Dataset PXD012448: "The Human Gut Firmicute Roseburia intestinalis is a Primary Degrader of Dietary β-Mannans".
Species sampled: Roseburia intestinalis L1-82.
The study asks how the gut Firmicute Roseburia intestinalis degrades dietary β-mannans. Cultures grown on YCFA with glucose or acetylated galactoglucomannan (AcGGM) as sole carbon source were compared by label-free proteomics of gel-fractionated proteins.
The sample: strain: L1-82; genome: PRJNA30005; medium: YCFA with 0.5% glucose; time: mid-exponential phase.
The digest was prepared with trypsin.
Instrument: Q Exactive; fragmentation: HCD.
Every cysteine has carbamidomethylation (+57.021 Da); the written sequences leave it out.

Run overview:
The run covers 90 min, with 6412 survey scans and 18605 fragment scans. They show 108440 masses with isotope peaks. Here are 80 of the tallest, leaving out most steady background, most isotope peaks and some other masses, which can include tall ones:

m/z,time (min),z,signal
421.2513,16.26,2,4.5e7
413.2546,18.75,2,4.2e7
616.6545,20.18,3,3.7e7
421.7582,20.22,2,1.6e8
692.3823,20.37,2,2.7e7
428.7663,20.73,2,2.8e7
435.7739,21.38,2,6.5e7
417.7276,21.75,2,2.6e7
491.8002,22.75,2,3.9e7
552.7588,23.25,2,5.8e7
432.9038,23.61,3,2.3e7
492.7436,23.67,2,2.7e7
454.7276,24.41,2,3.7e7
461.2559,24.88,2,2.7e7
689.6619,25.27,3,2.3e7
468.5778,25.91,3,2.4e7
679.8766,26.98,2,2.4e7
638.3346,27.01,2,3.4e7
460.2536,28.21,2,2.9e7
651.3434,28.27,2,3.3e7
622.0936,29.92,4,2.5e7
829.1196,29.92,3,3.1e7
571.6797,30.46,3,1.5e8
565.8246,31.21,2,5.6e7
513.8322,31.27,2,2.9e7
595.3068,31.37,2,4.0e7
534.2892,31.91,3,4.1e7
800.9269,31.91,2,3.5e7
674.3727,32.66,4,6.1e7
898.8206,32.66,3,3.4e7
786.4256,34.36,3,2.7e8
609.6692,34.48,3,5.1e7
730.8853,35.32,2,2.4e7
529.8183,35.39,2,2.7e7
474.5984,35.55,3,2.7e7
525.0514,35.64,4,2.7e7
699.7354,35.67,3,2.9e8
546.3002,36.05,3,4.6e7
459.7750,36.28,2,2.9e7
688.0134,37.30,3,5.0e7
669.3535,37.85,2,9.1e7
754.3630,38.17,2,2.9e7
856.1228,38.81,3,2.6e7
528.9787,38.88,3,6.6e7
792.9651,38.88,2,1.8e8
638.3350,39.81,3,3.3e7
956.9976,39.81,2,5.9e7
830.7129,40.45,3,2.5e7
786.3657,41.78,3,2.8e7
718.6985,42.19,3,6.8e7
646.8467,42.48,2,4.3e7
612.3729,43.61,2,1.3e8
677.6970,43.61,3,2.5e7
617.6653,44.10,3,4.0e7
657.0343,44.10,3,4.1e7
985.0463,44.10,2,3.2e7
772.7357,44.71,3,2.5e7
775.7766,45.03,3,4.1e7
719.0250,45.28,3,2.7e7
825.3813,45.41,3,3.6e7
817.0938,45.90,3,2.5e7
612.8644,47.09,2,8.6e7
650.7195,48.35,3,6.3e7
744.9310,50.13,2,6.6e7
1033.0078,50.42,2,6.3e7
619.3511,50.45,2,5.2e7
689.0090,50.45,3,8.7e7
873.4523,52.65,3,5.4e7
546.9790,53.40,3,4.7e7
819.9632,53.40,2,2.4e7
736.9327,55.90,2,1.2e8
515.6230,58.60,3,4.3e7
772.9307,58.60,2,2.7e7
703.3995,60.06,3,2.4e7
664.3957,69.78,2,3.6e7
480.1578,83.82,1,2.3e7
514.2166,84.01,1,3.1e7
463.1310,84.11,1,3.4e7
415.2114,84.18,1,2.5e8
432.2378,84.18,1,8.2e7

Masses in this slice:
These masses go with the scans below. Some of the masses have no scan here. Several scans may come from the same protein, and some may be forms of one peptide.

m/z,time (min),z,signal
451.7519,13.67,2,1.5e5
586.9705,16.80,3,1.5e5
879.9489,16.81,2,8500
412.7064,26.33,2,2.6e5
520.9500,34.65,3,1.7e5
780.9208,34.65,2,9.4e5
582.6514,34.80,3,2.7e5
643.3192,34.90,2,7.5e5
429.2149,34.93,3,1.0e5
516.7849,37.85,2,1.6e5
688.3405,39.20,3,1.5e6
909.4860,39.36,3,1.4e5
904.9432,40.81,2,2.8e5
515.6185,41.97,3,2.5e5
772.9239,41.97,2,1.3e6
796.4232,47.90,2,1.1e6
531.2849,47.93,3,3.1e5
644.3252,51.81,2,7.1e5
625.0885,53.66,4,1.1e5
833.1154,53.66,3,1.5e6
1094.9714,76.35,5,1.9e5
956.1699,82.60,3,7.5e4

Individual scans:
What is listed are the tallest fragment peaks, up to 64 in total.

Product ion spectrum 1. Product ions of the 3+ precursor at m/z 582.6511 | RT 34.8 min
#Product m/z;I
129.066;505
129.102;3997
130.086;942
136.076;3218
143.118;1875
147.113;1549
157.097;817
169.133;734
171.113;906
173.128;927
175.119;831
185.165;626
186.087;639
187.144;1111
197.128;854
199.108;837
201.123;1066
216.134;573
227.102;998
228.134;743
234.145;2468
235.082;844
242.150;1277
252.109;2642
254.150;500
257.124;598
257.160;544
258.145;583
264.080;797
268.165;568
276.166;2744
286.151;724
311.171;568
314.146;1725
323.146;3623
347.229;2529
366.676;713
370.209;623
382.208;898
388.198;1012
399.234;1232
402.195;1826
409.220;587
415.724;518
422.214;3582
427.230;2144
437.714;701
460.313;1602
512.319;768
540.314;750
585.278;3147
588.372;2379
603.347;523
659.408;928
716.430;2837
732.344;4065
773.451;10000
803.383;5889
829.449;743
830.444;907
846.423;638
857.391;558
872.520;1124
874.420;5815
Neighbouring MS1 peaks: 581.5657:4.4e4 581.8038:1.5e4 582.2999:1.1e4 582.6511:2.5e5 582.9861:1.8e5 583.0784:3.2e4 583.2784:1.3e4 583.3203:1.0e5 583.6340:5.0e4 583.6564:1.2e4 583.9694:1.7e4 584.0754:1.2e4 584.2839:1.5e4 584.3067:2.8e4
Proposed peptides:
1. NHAVYFAAVGGAGALLSK (secure)
Fragment ions:
- 773.451: y9
- 803.383: b7
- 874.420: b8
- 732.344: b6
- 129.102: y1-H2O
- 323.146: b3
- 422.214: b4
- 136.076: imm(Y)
- 585.278: b5
- 716.430: y8
- 252.109: b2
- 347.229: y3
- 234.145: y2
- 588.372: y6
- 143.118: AV-CO internal
- 402.195: b7²⁺
- 460.313: y4
- 147.113: y1
- 242.150: AAV internal
- 872.520: y10
- 201.123: LS internal
- 130.086: y1-NH3
- 659.408: y7
- 173.128: LS-CO internal
- 171.113: AV internal
- 235.082: b2-NH3
- 157.097: VG internal
- 228.134: AVG internal
- 366.676: b6²⁺
- 437.714: b8²⁺
- 186.087: GGA internal
- 846.423: a8
- 257.124: GAGA internal
- 216.134: y2-H2O
- 857.391: b8-NH3
- 129.066: GA internal

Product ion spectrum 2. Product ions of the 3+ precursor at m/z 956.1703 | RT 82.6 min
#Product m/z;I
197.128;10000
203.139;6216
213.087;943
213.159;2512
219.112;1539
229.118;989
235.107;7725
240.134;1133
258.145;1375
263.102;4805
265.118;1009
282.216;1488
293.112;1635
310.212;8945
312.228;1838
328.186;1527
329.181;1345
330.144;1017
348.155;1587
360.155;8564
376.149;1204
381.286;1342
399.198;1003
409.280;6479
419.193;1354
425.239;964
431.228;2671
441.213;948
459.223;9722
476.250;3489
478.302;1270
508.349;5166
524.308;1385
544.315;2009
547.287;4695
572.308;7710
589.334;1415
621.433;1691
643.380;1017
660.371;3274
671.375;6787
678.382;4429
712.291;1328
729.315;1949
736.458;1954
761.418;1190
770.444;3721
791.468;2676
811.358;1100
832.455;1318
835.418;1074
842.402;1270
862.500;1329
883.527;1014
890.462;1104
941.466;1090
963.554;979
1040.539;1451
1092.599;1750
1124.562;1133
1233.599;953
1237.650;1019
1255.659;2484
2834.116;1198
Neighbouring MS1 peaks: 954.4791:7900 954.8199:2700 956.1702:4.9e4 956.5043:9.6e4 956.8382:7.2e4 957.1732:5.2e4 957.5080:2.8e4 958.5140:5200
Proposed peptides:
1. DFPVIVVIDSQGNNLYETAIKEFAAI (secure)
Fragment ions:
- 197.128: PV internal
- 459.223: b4
- 310.212: PVI internal
- 360.155: b3
- 235.107: a2
- 572.308: b5
- 671.375: b6
- 409.280: PVIV internal
- 203.139: y2
- 508.349: PVIVV internal
- 263.102: b2
- 678.382: y6
- 770.444: b7
- 476.250: KEFA internal
- 660.371: y6-H2O
- 791.468: y7
- 431.228: a4
- 213.159: VI internal
- 1255.659: y11
- 544.315: a5
- 312.228: VIV internal
- 1092.599: y10
- 621.433: PVIVVI internal
- 293.112: YE internal
- 348.155: EFA internal
- 219.112: FA internal
- 328.186: VID internal
- 258.145: KE internal
- 419.193: EFAA internal
- 862.500: y8
- 240.134: KE-H2O internal
- 1237.650: y11-H2O
- 330.144: EFA-H2O internal
- 643.380: a6
- 883.527: b8
- 265.118: YE-CO internal
- 399.198: GNNL internal
- 229.118: ID internal
- 963.554: y9
- 441.213: b4-H2O

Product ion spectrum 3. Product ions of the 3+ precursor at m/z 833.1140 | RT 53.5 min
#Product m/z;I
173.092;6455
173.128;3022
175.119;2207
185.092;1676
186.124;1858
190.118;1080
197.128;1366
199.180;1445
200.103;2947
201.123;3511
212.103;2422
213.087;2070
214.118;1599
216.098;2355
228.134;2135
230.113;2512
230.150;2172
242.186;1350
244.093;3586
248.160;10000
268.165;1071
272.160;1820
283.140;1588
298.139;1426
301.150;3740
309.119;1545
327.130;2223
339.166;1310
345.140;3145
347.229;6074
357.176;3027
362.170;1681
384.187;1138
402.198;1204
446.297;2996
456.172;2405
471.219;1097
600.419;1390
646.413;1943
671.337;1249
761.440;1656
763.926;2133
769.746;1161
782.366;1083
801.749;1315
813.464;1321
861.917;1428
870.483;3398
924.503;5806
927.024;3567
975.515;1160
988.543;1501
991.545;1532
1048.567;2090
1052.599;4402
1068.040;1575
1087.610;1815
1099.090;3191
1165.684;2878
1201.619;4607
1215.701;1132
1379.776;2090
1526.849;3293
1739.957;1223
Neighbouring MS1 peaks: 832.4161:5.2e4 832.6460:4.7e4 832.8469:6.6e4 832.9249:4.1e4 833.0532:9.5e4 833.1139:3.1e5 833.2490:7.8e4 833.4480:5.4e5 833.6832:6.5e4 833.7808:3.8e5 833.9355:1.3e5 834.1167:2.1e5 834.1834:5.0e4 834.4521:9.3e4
Proposed peptides:
1. TAQTNELNVFDVLKYDTVVVTK (secure)
Fragment ions:
- 248.160: y2
- 173.092: b2
- 347.229: y3
- 924.503: y8
- 1052.599: y9
- 301.150: b3
- 244.093: NE internal
- 927.024: y16²⁺
- 201.123: TV internal
- 870.483: y15²⁺
- 1526.849: y13
- 1099.090: y19²⁺
- 345.140: TNE internal
- 357.176: NEL internal
- 173.128: TV-CO internal
- 446.297: y4
- 1165.684: y10
- 230.113: QT internal
- 212.103: QT-H2O internal
- 216.098: TN internal
- 327.130: TNE-H2O internal
- 230.150: y2-H2O
- 228.134: LN internal
- 763.926: y13²⁺
- 1048.567: y18²⁺
- 1379.776: y12
- 646.413: y6
- 186.124: NV-CO internal
- 362.170: VFD internal
- 761.440: y7
- 214.118: NV internal
- 283.140: b3-H2O
- 991.545: y17²⁺
- 242.186: LK internal
- 813.464: y14²⁺
- 339.166: NEL-H2O internal
- 1739.957: y15
- 402.198: b4
- 384.187: b4-H2O
- 471.219: NELN internal
Probably co-isolated: QAIDGDTAQVGPQIAEHLGLPVISYAADIKVEGDSVVVKR (5+, m/z 832.65): y1 175.119, b2 200.103, y5 600.419, y9 988.543, y10 1087.610, y11 1215.701

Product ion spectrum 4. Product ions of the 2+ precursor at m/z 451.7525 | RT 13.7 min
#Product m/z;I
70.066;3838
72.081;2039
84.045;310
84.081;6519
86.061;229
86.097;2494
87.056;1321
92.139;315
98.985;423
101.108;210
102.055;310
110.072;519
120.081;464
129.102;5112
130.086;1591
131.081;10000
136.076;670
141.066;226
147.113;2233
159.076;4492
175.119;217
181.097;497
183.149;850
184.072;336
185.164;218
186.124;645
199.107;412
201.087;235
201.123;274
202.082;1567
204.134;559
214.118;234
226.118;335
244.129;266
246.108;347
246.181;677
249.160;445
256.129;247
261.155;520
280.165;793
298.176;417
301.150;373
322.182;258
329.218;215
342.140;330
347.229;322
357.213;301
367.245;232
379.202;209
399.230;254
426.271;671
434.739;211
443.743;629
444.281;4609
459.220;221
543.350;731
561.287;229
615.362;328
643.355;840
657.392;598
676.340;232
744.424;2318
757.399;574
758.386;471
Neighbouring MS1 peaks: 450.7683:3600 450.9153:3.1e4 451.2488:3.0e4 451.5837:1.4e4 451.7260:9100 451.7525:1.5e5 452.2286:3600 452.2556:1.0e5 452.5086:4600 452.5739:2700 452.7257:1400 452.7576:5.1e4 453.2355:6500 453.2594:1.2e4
Proposed peptides:
1. SASNVPTVK (secure)
Fragment ions:
- 131.081: a2
- 84.081: imm(K-NH3)
- 129.102: y1-H2O
- 444.281: y4
- 159.076: b2
- 70.066: imm(P)
- 744.424: y7
- 147.113: y1
- 72.081: imm(V)
- 130.086: y1-NH3
- 202.082: SN internal
- 87.056: imm(N)
- 280.165: VPT-H2O internal
- 543.350: y5
- 246.181: y2
- 426.271: y4-H2O
- 186.124: NV-CO internal
- 657.392: y6
- 181.097: PT-H2O internal
- 298.176: VPT internal
- 199.107: PT internal
- 301.150: SNV internal
- 246.108: b3
- 184.072: SN-H2O internal
- 342.140: b4-H2O
- 347.229: y3
- 201.123: TV internal
- 399.230: y8-H2O²⁺
- 214.118: NV internal
- 141.066: b2-H2O
- 459.220: b5
- 329.218: y3-H2O
- 101.108: imm(K)

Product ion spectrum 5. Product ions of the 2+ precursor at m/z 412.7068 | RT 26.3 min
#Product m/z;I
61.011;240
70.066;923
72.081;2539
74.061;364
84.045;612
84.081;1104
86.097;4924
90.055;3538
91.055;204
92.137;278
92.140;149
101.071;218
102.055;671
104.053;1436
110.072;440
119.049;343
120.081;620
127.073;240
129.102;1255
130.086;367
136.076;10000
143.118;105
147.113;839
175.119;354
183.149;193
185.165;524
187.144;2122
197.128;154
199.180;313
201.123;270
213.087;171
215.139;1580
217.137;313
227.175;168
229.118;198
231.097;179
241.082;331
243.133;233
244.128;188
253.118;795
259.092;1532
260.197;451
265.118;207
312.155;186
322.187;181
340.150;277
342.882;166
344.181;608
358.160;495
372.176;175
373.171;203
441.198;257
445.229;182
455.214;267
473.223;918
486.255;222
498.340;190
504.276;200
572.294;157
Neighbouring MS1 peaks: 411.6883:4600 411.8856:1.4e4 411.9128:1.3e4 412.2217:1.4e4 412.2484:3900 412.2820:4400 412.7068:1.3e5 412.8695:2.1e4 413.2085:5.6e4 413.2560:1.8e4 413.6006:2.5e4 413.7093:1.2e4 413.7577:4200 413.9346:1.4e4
Proposed peptides:
1. TIEEVYA (secure)
Fragment ions:
- 136.076: imm(Y)
- 86.097: imm(L/I)
- 90.055: y1
- 72.081: imm(V)
- 187.144: a2
- 215.139: b2
- 259.092: EE internal
- 473.223: b4
- 253.118: y2
- 102.055: imm(E)
- 84.045: imm(E-H2O)
- 344.181: b3
- 358.160: EEV internal
- 74.061: a1
- 241.082: EE-H2O internal
- 340.150: EEV-H2O internal
- 201.123: EV-CO internal
- 455.214: b4-H2O
- 243.133: IE internal
- 229.118: EV internal
- 445.229: a4
- 231.097: EE-CO internal
- 372.176: IEE internal
- 572.294: b5
- 197.128: b2-H2O

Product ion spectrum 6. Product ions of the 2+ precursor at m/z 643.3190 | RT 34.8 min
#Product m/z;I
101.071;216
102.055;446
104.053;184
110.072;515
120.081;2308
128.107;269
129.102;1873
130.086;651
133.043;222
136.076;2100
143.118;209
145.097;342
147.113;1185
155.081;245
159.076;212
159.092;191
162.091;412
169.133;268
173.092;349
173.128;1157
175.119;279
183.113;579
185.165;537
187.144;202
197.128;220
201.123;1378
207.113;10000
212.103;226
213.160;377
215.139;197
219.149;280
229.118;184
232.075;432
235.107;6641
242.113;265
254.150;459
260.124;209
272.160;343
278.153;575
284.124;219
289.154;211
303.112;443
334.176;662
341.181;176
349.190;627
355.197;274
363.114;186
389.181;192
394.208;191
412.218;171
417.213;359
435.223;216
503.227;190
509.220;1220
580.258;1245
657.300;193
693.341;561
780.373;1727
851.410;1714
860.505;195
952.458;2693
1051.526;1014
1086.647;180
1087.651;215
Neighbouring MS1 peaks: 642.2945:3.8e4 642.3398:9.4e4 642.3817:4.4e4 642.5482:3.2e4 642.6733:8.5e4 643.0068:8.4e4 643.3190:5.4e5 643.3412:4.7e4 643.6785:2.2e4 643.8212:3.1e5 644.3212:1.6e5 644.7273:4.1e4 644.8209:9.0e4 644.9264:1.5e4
Proposed peptides:
1. SFVTASLACAMK (secure)
Fragment ions:
- 207.113: a2
- 235.107: b2
- 952.458: y9
- 120.081: imm(F)
- 129.102: y1-H2O
- 780.373: y7
- 851.410: y8
- 201.123: VT internal
- 580.258: y5
- 509.220: y4
- 147.113: y1
- 173.128: VT-CO internal
- 1051.526: y10
- 334.176: b3
- 130.086: y1-NH3
- 349.190: y3
- 183.113: VT-H2O internal
- 278.153: y2
- 693.341: y6
- 254.150: VTA-H2O internal
- 303.112: ACA internal
- 232.075: AC internal
- 417.213: b4-H2O
- 173.092: TA internal
- 272.160: VTA internal
- 145.097: TA-CO internal
- 242.113: TAS-H2O internal
- 155.081: TA-H2O internal
- 133.043: imm(C(cam))
- 435.223: b4
- 159.076: AS internal
- 260.124: TAS internal
- 363.114: CAM internal
- 104.053: imm(M)

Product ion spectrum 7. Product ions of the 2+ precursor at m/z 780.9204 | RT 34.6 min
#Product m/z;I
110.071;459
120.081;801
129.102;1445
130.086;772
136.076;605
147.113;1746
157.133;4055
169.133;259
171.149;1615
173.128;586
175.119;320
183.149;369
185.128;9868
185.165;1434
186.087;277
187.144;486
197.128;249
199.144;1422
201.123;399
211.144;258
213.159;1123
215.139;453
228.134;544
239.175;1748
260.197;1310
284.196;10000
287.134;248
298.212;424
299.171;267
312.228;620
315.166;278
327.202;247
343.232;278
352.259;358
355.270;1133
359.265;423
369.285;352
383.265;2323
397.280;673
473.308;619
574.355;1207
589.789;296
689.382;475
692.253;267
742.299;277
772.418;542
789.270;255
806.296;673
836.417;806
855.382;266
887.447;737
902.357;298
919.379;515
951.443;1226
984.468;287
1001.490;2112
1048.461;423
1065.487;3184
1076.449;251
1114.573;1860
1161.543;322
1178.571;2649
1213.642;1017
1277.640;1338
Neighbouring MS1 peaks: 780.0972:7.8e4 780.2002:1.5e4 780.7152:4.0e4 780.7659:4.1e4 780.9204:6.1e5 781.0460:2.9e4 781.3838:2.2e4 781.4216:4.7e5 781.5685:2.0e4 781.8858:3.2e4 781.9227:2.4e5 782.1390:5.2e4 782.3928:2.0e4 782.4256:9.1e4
Proposed peptides:
1. ALVVLNDM[+15.9949]DTNVIK (secure)
Fragment ions:
- 284.196: b3
- 185.128: b2
- 157.133: a2
- 1065.487: y9
- 1178.571: y10
- 383.265: b4
- 1001.490: y9-CH4SO
- 1114.573: y10-CH4SO
- 147.113: y1
- 171.149: VV-CO internal
- 129.102: y1-H2O
- 185.165: LV-CO internal
- 199.144: VV internal
- 1277.640: y11
- 260.197: y2
- 951.443: y8
- 574.355: y5
- 355.270: a4
- 213.159: LV internal
- 1213.642: y11-CH4SO
- 836.417: y7
- 130.086: y1-NH3
- 887.447: y8-CH4SO
- 312.228: LVV internal
- 473.308: y4
- 228.134: LN internal
- 772.418: y7-CH4SO
- 689.382: y6
- 1048.461: y9-NH3
- 359.265: y3
- 1161.543: y10-NH3
- 589.789: y10²⁺
- 315.166: TNV internal
- 327.202: VLN internal

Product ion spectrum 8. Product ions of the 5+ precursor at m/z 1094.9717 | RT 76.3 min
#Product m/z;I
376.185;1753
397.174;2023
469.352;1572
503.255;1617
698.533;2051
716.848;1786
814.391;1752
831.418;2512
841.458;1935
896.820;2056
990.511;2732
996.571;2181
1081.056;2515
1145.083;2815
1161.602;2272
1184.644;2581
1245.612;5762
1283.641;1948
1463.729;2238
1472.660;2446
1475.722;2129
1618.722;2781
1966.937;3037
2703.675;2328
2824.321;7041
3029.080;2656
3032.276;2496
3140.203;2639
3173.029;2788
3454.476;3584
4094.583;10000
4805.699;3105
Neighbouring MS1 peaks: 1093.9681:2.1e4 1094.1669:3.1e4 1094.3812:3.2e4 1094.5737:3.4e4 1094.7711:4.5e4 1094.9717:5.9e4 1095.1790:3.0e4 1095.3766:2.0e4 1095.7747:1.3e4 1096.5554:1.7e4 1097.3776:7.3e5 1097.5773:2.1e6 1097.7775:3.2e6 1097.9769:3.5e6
Proposed peptides: no peptide assigned

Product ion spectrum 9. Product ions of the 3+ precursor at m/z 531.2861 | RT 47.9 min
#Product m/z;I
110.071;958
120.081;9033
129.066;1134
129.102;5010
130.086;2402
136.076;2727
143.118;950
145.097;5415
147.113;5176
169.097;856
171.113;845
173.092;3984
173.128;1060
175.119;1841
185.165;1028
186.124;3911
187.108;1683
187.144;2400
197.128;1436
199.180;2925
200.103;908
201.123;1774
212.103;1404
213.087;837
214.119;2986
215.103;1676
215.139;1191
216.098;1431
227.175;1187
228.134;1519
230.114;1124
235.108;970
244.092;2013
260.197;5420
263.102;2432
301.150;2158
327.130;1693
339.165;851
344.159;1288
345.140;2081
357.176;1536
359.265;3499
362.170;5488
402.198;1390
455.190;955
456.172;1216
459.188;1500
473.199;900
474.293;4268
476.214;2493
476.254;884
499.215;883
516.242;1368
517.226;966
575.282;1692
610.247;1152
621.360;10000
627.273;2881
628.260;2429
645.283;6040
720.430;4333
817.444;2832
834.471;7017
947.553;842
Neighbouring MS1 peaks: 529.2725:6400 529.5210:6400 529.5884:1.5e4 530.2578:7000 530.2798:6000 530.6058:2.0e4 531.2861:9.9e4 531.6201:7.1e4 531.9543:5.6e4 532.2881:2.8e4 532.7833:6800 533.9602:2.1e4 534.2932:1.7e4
Relative to scan 3, the neutral mass is about 905.48 Da lighter. Recurring here: that scan's b2, b3 and b4. Moved by the same mass: scan 3's y9 to 147.113 (y1 here), y10 to 260.197 (y2 here), y12 to 474.293 (y4 here), y13 to 621.360 (y5 here), y15 to 834.471 (y7 here).
Proposed peptides:
1. TAQTNELNVFDVLK (secure)
Fragment ions:
- 621.360: y5
- 120.081: imm(F)
- 834.471: y7
- 645.283: b6
- 362.170: VFD internal
- 260.197: y2
- 145.097: a2
- 147.113: y1
- 129.102: y1-H2O
- 720.430: y6
- 474.293: y4
- 173.092: b2
- 186.124: NV-CO internal
- 359.265: y3
- 214.119: NV internal
- 627.273: b6-H2O
- 817.444: y7-NH3
- 476.214: NVFD internal
- 263.102: FD internal
- 628.260: b6-NH3
- 130.086: y1-NH3
- 301.150: b3
- 345.140: TNE internal
- 244.092: NE internal
- 327.130: TNE-H2O internal
- 187.108: DV-CO internal
- 215.103: DV internal
- 357.176: NEL internal
- 228.134: LN internal
- 216.098: TN internal
- 212.103: QT-H2O internal
- 402.198: b4
- 516.242: b5
- 344.159: QTN internal
- 230.114: QT internal
- 235.108: FD-CO internal
- 200.103: AQ internal
- 473.199: QTNE internal
- 499.215: b5-NH3
- 339.165: NEL-H2O internal
- 947.553: y8

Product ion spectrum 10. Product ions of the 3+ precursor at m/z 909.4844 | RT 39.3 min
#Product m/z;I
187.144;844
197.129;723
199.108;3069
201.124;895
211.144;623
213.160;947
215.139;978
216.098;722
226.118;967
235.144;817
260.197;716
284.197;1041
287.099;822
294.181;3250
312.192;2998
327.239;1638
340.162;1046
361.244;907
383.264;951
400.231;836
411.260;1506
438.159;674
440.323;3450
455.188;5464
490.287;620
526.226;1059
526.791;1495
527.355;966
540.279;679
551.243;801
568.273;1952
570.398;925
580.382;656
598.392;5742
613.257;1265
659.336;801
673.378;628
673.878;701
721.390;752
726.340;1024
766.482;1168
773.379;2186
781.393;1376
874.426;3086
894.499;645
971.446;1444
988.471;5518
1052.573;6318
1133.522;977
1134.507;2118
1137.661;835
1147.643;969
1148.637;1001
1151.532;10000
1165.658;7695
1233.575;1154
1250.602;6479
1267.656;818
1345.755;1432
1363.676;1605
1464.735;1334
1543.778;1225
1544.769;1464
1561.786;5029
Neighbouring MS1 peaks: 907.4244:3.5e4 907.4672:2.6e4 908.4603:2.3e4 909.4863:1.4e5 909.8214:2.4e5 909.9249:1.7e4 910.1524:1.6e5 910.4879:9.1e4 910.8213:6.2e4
Proposed peptides: unidentified

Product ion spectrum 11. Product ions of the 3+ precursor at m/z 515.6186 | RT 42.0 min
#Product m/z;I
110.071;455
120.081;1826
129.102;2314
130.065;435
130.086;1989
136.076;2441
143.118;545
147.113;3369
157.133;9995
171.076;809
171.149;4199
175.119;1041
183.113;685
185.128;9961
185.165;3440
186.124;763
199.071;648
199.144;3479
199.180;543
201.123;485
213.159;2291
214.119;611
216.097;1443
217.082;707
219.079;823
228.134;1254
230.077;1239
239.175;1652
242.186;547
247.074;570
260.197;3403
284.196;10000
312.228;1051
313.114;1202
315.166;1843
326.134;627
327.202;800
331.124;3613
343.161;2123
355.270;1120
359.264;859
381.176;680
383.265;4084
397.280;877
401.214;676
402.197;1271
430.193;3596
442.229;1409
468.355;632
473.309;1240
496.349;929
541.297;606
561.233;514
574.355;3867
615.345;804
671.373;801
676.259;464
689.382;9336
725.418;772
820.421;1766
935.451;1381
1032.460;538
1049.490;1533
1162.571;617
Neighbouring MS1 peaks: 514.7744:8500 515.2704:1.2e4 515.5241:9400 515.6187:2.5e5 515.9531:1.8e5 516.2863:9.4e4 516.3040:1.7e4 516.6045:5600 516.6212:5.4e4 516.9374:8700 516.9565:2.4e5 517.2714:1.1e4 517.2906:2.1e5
Against scan 7, this peptide measures about 15.99 Da lighter. Shared peaks include scan 7's b3, b4, y1, y2, y3, y4, y5 and y6. Shifted by that mass: scan 7's y7 to 820.421, y8 to 935.451, y9 to 1049.490, y10 to 1162.571.
Proposed peptides:
1. ALVVLNDMDTNVIK (secure)
Fragment ions:
- 284.196: b3
- 157.133: a2
- 185.128: b2
- 689.382: y6
- 171.149: VV-CO internal
- 383.265: b4
- 574.355: y5
- 331.124: DTN internal
- 430.193: DTNV internal
- 199.144: VV internal
- 185.165: LV-CO internal
- 260.197: y2
- 147.113: y1
- 129.102: y1-H2O
- 213.159: LV internal
- 343.161: LND internal
- 130.086: y1-NH3
- 315.166: TNV internal
- 820.421: y7
- 1049.490: y9
- 216.097: TN internal
- 442.229: VLND internal
- 935.451: y8
- 402.197: y7-NH3²⁺
- 228.134: LN internal
- 473.309: y4
- 230.077: ND internal
- 313.114: DTN-H2O internal
- 355.270: a4
- 312.228: LVV internal
- 496.349: b5
- 359.264: y3
- 219.079: DM-CO internal
- 671.373: y6-H2O
- 327.202: VLN internal
- 725.418: b7
- 186.124: NV-CO internal
- 217.082: DT internal
- 199.071: DT-H2O internal
- 468.355: a5
- 1162.571: y10
- 214.119: NV internal
- 247.074: DM internal
- 242.186: y2-H2O
- 1032.460: y9-NH3

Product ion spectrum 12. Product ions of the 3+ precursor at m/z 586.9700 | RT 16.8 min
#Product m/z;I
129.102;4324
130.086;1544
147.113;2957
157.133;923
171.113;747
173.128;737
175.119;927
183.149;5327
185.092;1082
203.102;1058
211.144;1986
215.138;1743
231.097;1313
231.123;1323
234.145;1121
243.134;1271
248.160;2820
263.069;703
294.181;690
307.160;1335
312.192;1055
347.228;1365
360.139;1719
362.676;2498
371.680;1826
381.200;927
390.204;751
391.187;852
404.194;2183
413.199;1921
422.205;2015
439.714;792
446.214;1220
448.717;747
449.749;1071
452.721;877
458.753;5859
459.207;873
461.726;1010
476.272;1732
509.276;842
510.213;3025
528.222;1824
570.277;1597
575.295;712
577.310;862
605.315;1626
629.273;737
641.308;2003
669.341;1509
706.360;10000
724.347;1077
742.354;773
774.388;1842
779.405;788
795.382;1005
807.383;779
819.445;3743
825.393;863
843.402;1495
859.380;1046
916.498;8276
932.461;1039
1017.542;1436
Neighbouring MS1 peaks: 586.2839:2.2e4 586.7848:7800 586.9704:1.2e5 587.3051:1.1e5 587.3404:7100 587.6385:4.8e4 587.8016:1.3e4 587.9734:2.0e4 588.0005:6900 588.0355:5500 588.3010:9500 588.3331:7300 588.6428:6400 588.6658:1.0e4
Proposed peptides:
1. M[+15.9949]DKHITTPITEEVTK (secure)
Fragment ions:
- 706.360: y6
- 916.498: y8
- 458.753: y8²⁺
- 183.149: PI-CO internal
- 129.102: y1-H2O
- 819.445: y7
- 510.213: b4-H2O
- 147.113: y1
- 248.160: y2
- 362.676: b6-H2O²⁺
- 422.205: b7²⁺
- 641.308: b5
- 211.144: PI internal
- 413.199: b7-H2O²⁺
- 371.680: b6²⁺
- 528.222: b4
- 215.138: IT internal
- 476.272: y4
- 360.139: TEE internal
- 605.315: y5
- 570.277: PITEE internal
- 130.086: y1-NH3
- 669.341: PITEEV internal
- 843.402: b7
- 1017.542: y9
- 347.228: y3
- 231.097: TE internal
- 185.092: TT-H2O internal
- 724.347: b6-H2O
- 449.749: y8-H2O²⁺
- 203.102: TT internal
- 312.192: TPI internal
- 461.726: b8-H2O²⁺
- 459.207: TEEV internal
- 825.393: b7-H2O
- 577.310: b5-CH4SO
- 509.276: y9²⁺
- 779.405: b7-CH4SO
- 742.354: b6
- 263.069: b2
- 294.181: TPI-H2O internal

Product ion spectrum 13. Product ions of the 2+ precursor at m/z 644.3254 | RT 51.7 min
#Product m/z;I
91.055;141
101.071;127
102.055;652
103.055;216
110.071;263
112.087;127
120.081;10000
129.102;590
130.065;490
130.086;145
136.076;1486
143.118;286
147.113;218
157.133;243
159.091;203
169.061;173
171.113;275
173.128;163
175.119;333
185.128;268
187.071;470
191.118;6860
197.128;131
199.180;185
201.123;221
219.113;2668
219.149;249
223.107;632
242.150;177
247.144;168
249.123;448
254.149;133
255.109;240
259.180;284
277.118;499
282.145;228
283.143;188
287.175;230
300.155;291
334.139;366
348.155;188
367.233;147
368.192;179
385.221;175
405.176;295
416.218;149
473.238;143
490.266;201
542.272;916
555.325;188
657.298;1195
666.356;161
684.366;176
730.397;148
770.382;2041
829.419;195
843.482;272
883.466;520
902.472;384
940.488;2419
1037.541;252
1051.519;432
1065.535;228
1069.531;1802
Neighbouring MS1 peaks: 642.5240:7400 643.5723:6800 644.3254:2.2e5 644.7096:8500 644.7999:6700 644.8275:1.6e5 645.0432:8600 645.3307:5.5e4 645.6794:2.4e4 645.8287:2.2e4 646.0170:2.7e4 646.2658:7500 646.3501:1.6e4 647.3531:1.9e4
Proposed peptides: none found

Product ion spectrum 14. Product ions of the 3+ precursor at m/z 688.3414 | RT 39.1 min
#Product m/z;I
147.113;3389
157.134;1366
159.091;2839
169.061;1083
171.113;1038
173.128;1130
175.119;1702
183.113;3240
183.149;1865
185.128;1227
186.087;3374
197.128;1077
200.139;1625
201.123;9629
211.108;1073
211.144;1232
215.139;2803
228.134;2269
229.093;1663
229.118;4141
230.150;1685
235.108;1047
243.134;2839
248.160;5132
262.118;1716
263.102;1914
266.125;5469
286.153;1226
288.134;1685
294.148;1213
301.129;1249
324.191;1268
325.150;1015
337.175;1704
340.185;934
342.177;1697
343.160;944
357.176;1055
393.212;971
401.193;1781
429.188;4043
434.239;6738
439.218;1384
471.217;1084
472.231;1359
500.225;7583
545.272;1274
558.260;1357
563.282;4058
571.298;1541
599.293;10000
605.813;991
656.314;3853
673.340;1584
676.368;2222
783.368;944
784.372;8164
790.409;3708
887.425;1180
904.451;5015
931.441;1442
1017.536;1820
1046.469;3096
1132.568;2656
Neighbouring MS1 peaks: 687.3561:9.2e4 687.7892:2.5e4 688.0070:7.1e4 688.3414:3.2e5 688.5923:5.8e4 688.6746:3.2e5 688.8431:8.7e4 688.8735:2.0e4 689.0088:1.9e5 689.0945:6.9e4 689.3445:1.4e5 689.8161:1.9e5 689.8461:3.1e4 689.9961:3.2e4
Proposed peptides:
1. AGHYAVGQFNINNLEWTK isolated at M+1 (probable)
Fragment ions:
- 599.293: b6
- 784.372: b8
- 500.225: b5
- 434.239: y3
- 266.125: b3
- 248.160: y2
- 904.451: y7
- 563.282: y4
- 429.188: b4
- 656.314: b7
- 790.409: y6
- 147.113: y1
- 186.087: GQ internal
- 159.091: imm(W)
- 243.134: LE internal
- 215.139: LE-CO internal
- 228.134: NI internal
- 676.368: y5
- 1017.536: y8
- 401.193: a4
- 262.118: FN internal
- 342.177: NIN internal
- 230.150: y2-H2O
- 288.134: WT internal
- 229.093: NN internal
- 200.139: NI-CO internal
- 571.298: a6
- 931.441: b9
- 472.231: a5
- 545.272: y4-H2O
- 301.129: HY internal
- 887.425: y7-NH3
- 471.217: NNLE internal
- 357.176: NLE internal
- 235.108: YA internal
- 171.113: AV internal

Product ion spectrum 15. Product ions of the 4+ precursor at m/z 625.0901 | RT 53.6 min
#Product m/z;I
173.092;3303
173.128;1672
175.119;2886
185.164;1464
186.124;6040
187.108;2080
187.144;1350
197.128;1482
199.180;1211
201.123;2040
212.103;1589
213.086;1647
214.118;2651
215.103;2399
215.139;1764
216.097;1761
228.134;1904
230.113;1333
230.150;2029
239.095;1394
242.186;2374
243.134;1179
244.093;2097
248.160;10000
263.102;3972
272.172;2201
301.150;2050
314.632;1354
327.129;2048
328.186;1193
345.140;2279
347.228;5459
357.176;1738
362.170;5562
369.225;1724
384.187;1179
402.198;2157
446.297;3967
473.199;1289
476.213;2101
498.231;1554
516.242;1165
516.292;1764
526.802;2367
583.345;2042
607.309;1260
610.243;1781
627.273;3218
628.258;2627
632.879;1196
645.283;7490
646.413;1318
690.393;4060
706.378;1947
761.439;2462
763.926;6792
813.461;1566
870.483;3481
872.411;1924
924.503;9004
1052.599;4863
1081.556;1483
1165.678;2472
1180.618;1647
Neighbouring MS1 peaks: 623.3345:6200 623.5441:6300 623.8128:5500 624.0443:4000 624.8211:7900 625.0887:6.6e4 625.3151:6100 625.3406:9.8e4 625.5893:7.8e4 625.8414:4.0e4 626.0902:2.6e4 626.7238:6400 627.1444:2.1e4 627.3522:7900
Same neutral mass as scan 3, at another charge and at about the same time. Recurring here: that scan's y6, y7, y8, y9, y10, y13²⁺, y14²⁺ and y15²⁺.
Proposed peptides:
1. TAQTNELNVFDVLKYDTVVVTK (secure)
Fragment ions:
- 248.160: y2
- 924.503: y8
- 645.283: b6
- 763.926: y13²⁺
- 186.124: NV-CO internal
- 362.170: VFD internal
- 347.228: y3
- 1052.599: y9
- 690.393: y12²⁺
- 263.102: FD internal
- 446.297: y4
- 870.483: y15²⁺
- 173.092: b2
- 627.273: b6-H2O
- 214.118: NV internal
- 628.258: b6-NH3
- 1165.678: y10
- 761.439: y7
- 215.103: DV internal
- 242.186: LK internal
- 526.802: y9²⁺
- 345.140: TNE internal
- 402.198: b4
- 476.213: NVFD internal
- 244.093: NE internal
- 187.108: DV-CO internal
- 301.150: b3
- 327.129: TNE-H2O internal
- 583.345: y10²⁺
- 201.123: TV internal
- 230.150: y2-H2O
- 872.411: b8
- 228.134: LN internal
- 215.139: y4-NH3²⁺
- 216.097: TN internal
- 357.176: NEL internal
- 173.128: TV-CO internal
- 212.103: QT-H2O internal
- 813.461: y14²⁺
- 498.231: b5-H2O
- 230.113: QT internal
- 646.413: y6
- 473.199: QTNE internal
- 632.879: y11²⁺
- 328.186: DVL internal
- 384.187: b4-H2O
- 243.134: EL internal
- 516.242: b5

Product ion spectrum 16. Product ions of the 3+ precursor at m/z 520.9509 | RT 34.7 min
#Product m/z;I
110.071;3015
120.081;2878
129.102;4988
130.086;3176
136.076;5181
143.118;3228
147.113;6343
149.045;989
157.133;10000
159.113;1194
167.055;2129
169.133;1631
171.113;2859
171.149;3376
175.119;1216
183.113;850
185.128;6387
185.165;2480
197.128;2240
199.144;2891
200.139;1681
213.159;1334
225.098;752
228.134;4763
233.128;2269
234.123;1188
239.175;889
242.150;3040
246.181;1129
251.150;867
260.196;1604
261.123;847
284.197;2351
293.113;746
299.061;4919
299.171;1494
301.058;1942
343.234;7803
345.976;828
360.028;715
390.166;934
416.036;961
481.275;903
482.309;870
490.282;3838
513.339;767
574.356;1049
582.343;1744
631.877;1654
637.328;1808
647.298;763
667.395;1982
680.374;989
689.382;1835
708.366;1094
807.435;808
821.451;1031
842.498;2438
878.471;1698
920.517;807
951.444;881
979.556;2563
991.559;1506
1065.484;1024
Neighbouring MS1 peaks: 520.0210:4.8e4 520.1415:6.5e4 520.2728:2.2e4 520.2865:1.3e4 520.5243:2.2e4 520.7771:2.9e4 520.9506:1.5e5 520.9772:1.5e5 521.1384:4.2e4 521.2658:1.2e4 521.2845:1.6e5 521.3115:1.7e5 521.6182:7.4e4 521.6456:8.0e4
Same neutral mass as scan 7, at another charge and at about the same time. Shared peaks include that scan's b2, b3, y1, y2, y5, y6, y8 and y9.
Proposed peptides:
1. ALVVLNDM[+15.9949]DTNVIK (secure)
Fragment ions:
- 157.133: a2
- 185.128: b2
- 147.113: y1
- 129.102: y1-H2O
- 130.086: y1-NH3
- 284.197: b3
- 689.382: y6
- 260.196: y2
- 574.356: y5
- 1065.484: y9
- 951.444: y8
Probably co-isolated: GGIAVAIHSELGIPVK (3+, m/z 520.98): b3 228.134, y2 246.181, b4 299.171, y3 343.234, y5 513.339, y8 842.498, y9 979.556

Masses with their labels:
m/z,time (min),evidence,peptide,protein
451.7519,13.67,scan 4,SASNVPTVK,rplD
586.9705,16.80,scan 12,M[+15.9949]DKHITTPITEEVTK,"Hydrolyase, tartrate beta subunit/fumarate domain protein, Fe-S type (C7GCI6)"
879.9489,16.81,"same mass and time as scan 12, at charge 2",M[+15.9949]DKHITTPITEEVTK,"Hydrolyase, tartrate beta subunit/fumarate domain protein, Fe-S type (C7GCI6)"
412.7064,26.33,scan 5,TIEEVYA,rplD
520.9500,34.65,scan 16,ALVVLNDM[+15.9949]DTNVIK,rplD
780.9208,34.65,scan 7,ALVVLNDM[+15.9949]DTNVIK,rplD
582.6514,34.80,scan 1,NHAVYFAAVGGAGALLSK,"Hydrolyase, tartrate beta subunit/fumarate domain protein, Fe-S type (C7GCI6)"
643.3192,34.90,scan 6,SFVTASLACAMK,apbC
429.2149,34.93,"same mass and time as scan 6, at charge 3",SFVTASLACAMK,apbC
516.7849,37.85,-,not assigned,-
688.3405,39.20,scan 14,AGHYAVGQFNINNLEWTK isolated at M+1,fba
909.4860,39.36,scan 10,not assigned,-
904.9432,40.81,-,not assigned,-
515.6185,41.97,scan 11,ALVVLNDMDTNVIK,rplD
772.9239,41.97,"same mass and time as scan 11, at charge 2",ALVVLNDMDTNVIK,rplD
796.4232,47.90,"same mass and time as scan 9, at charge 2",TAQTNELNVFDVLK,rplD
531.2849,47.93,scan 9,TAQTNELNVFDVLK,rplD
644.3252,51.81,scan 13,not assigned,-
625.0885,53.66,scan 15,TAQTNELNVFDVLKYDTVVVTK,rplD
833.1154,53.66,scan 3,TAQTNELNVFDVLKYDTVVVTK,rplD
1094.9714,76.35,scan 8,not assigned,-
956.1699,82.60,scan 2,DFPVIVVIDSQGNNLYETAIKEFAAI,"Hydrolyase, tartrate beta subunit/fumarate domain protein, Fe-S type (C7GCI6)"

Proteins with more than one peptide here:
- Scans 1, 2 and 12: 3 peptides of Hydrolyase, tartrate beta subunit/fumarate domain protein, Fe-S type (ROSINTL182_07624, C7GCI6). These scans cover residues 17-31, 132-149 and 174-199 of its 199 residues.
- Scans 3, 4, 5, 7, 9, 11, 15 and 16: 5 peptides of Large ribosomal subunit protein uL4 (rplD, C7GD04). These scans cover residues 151-195 and 200-206 of its 206 residues.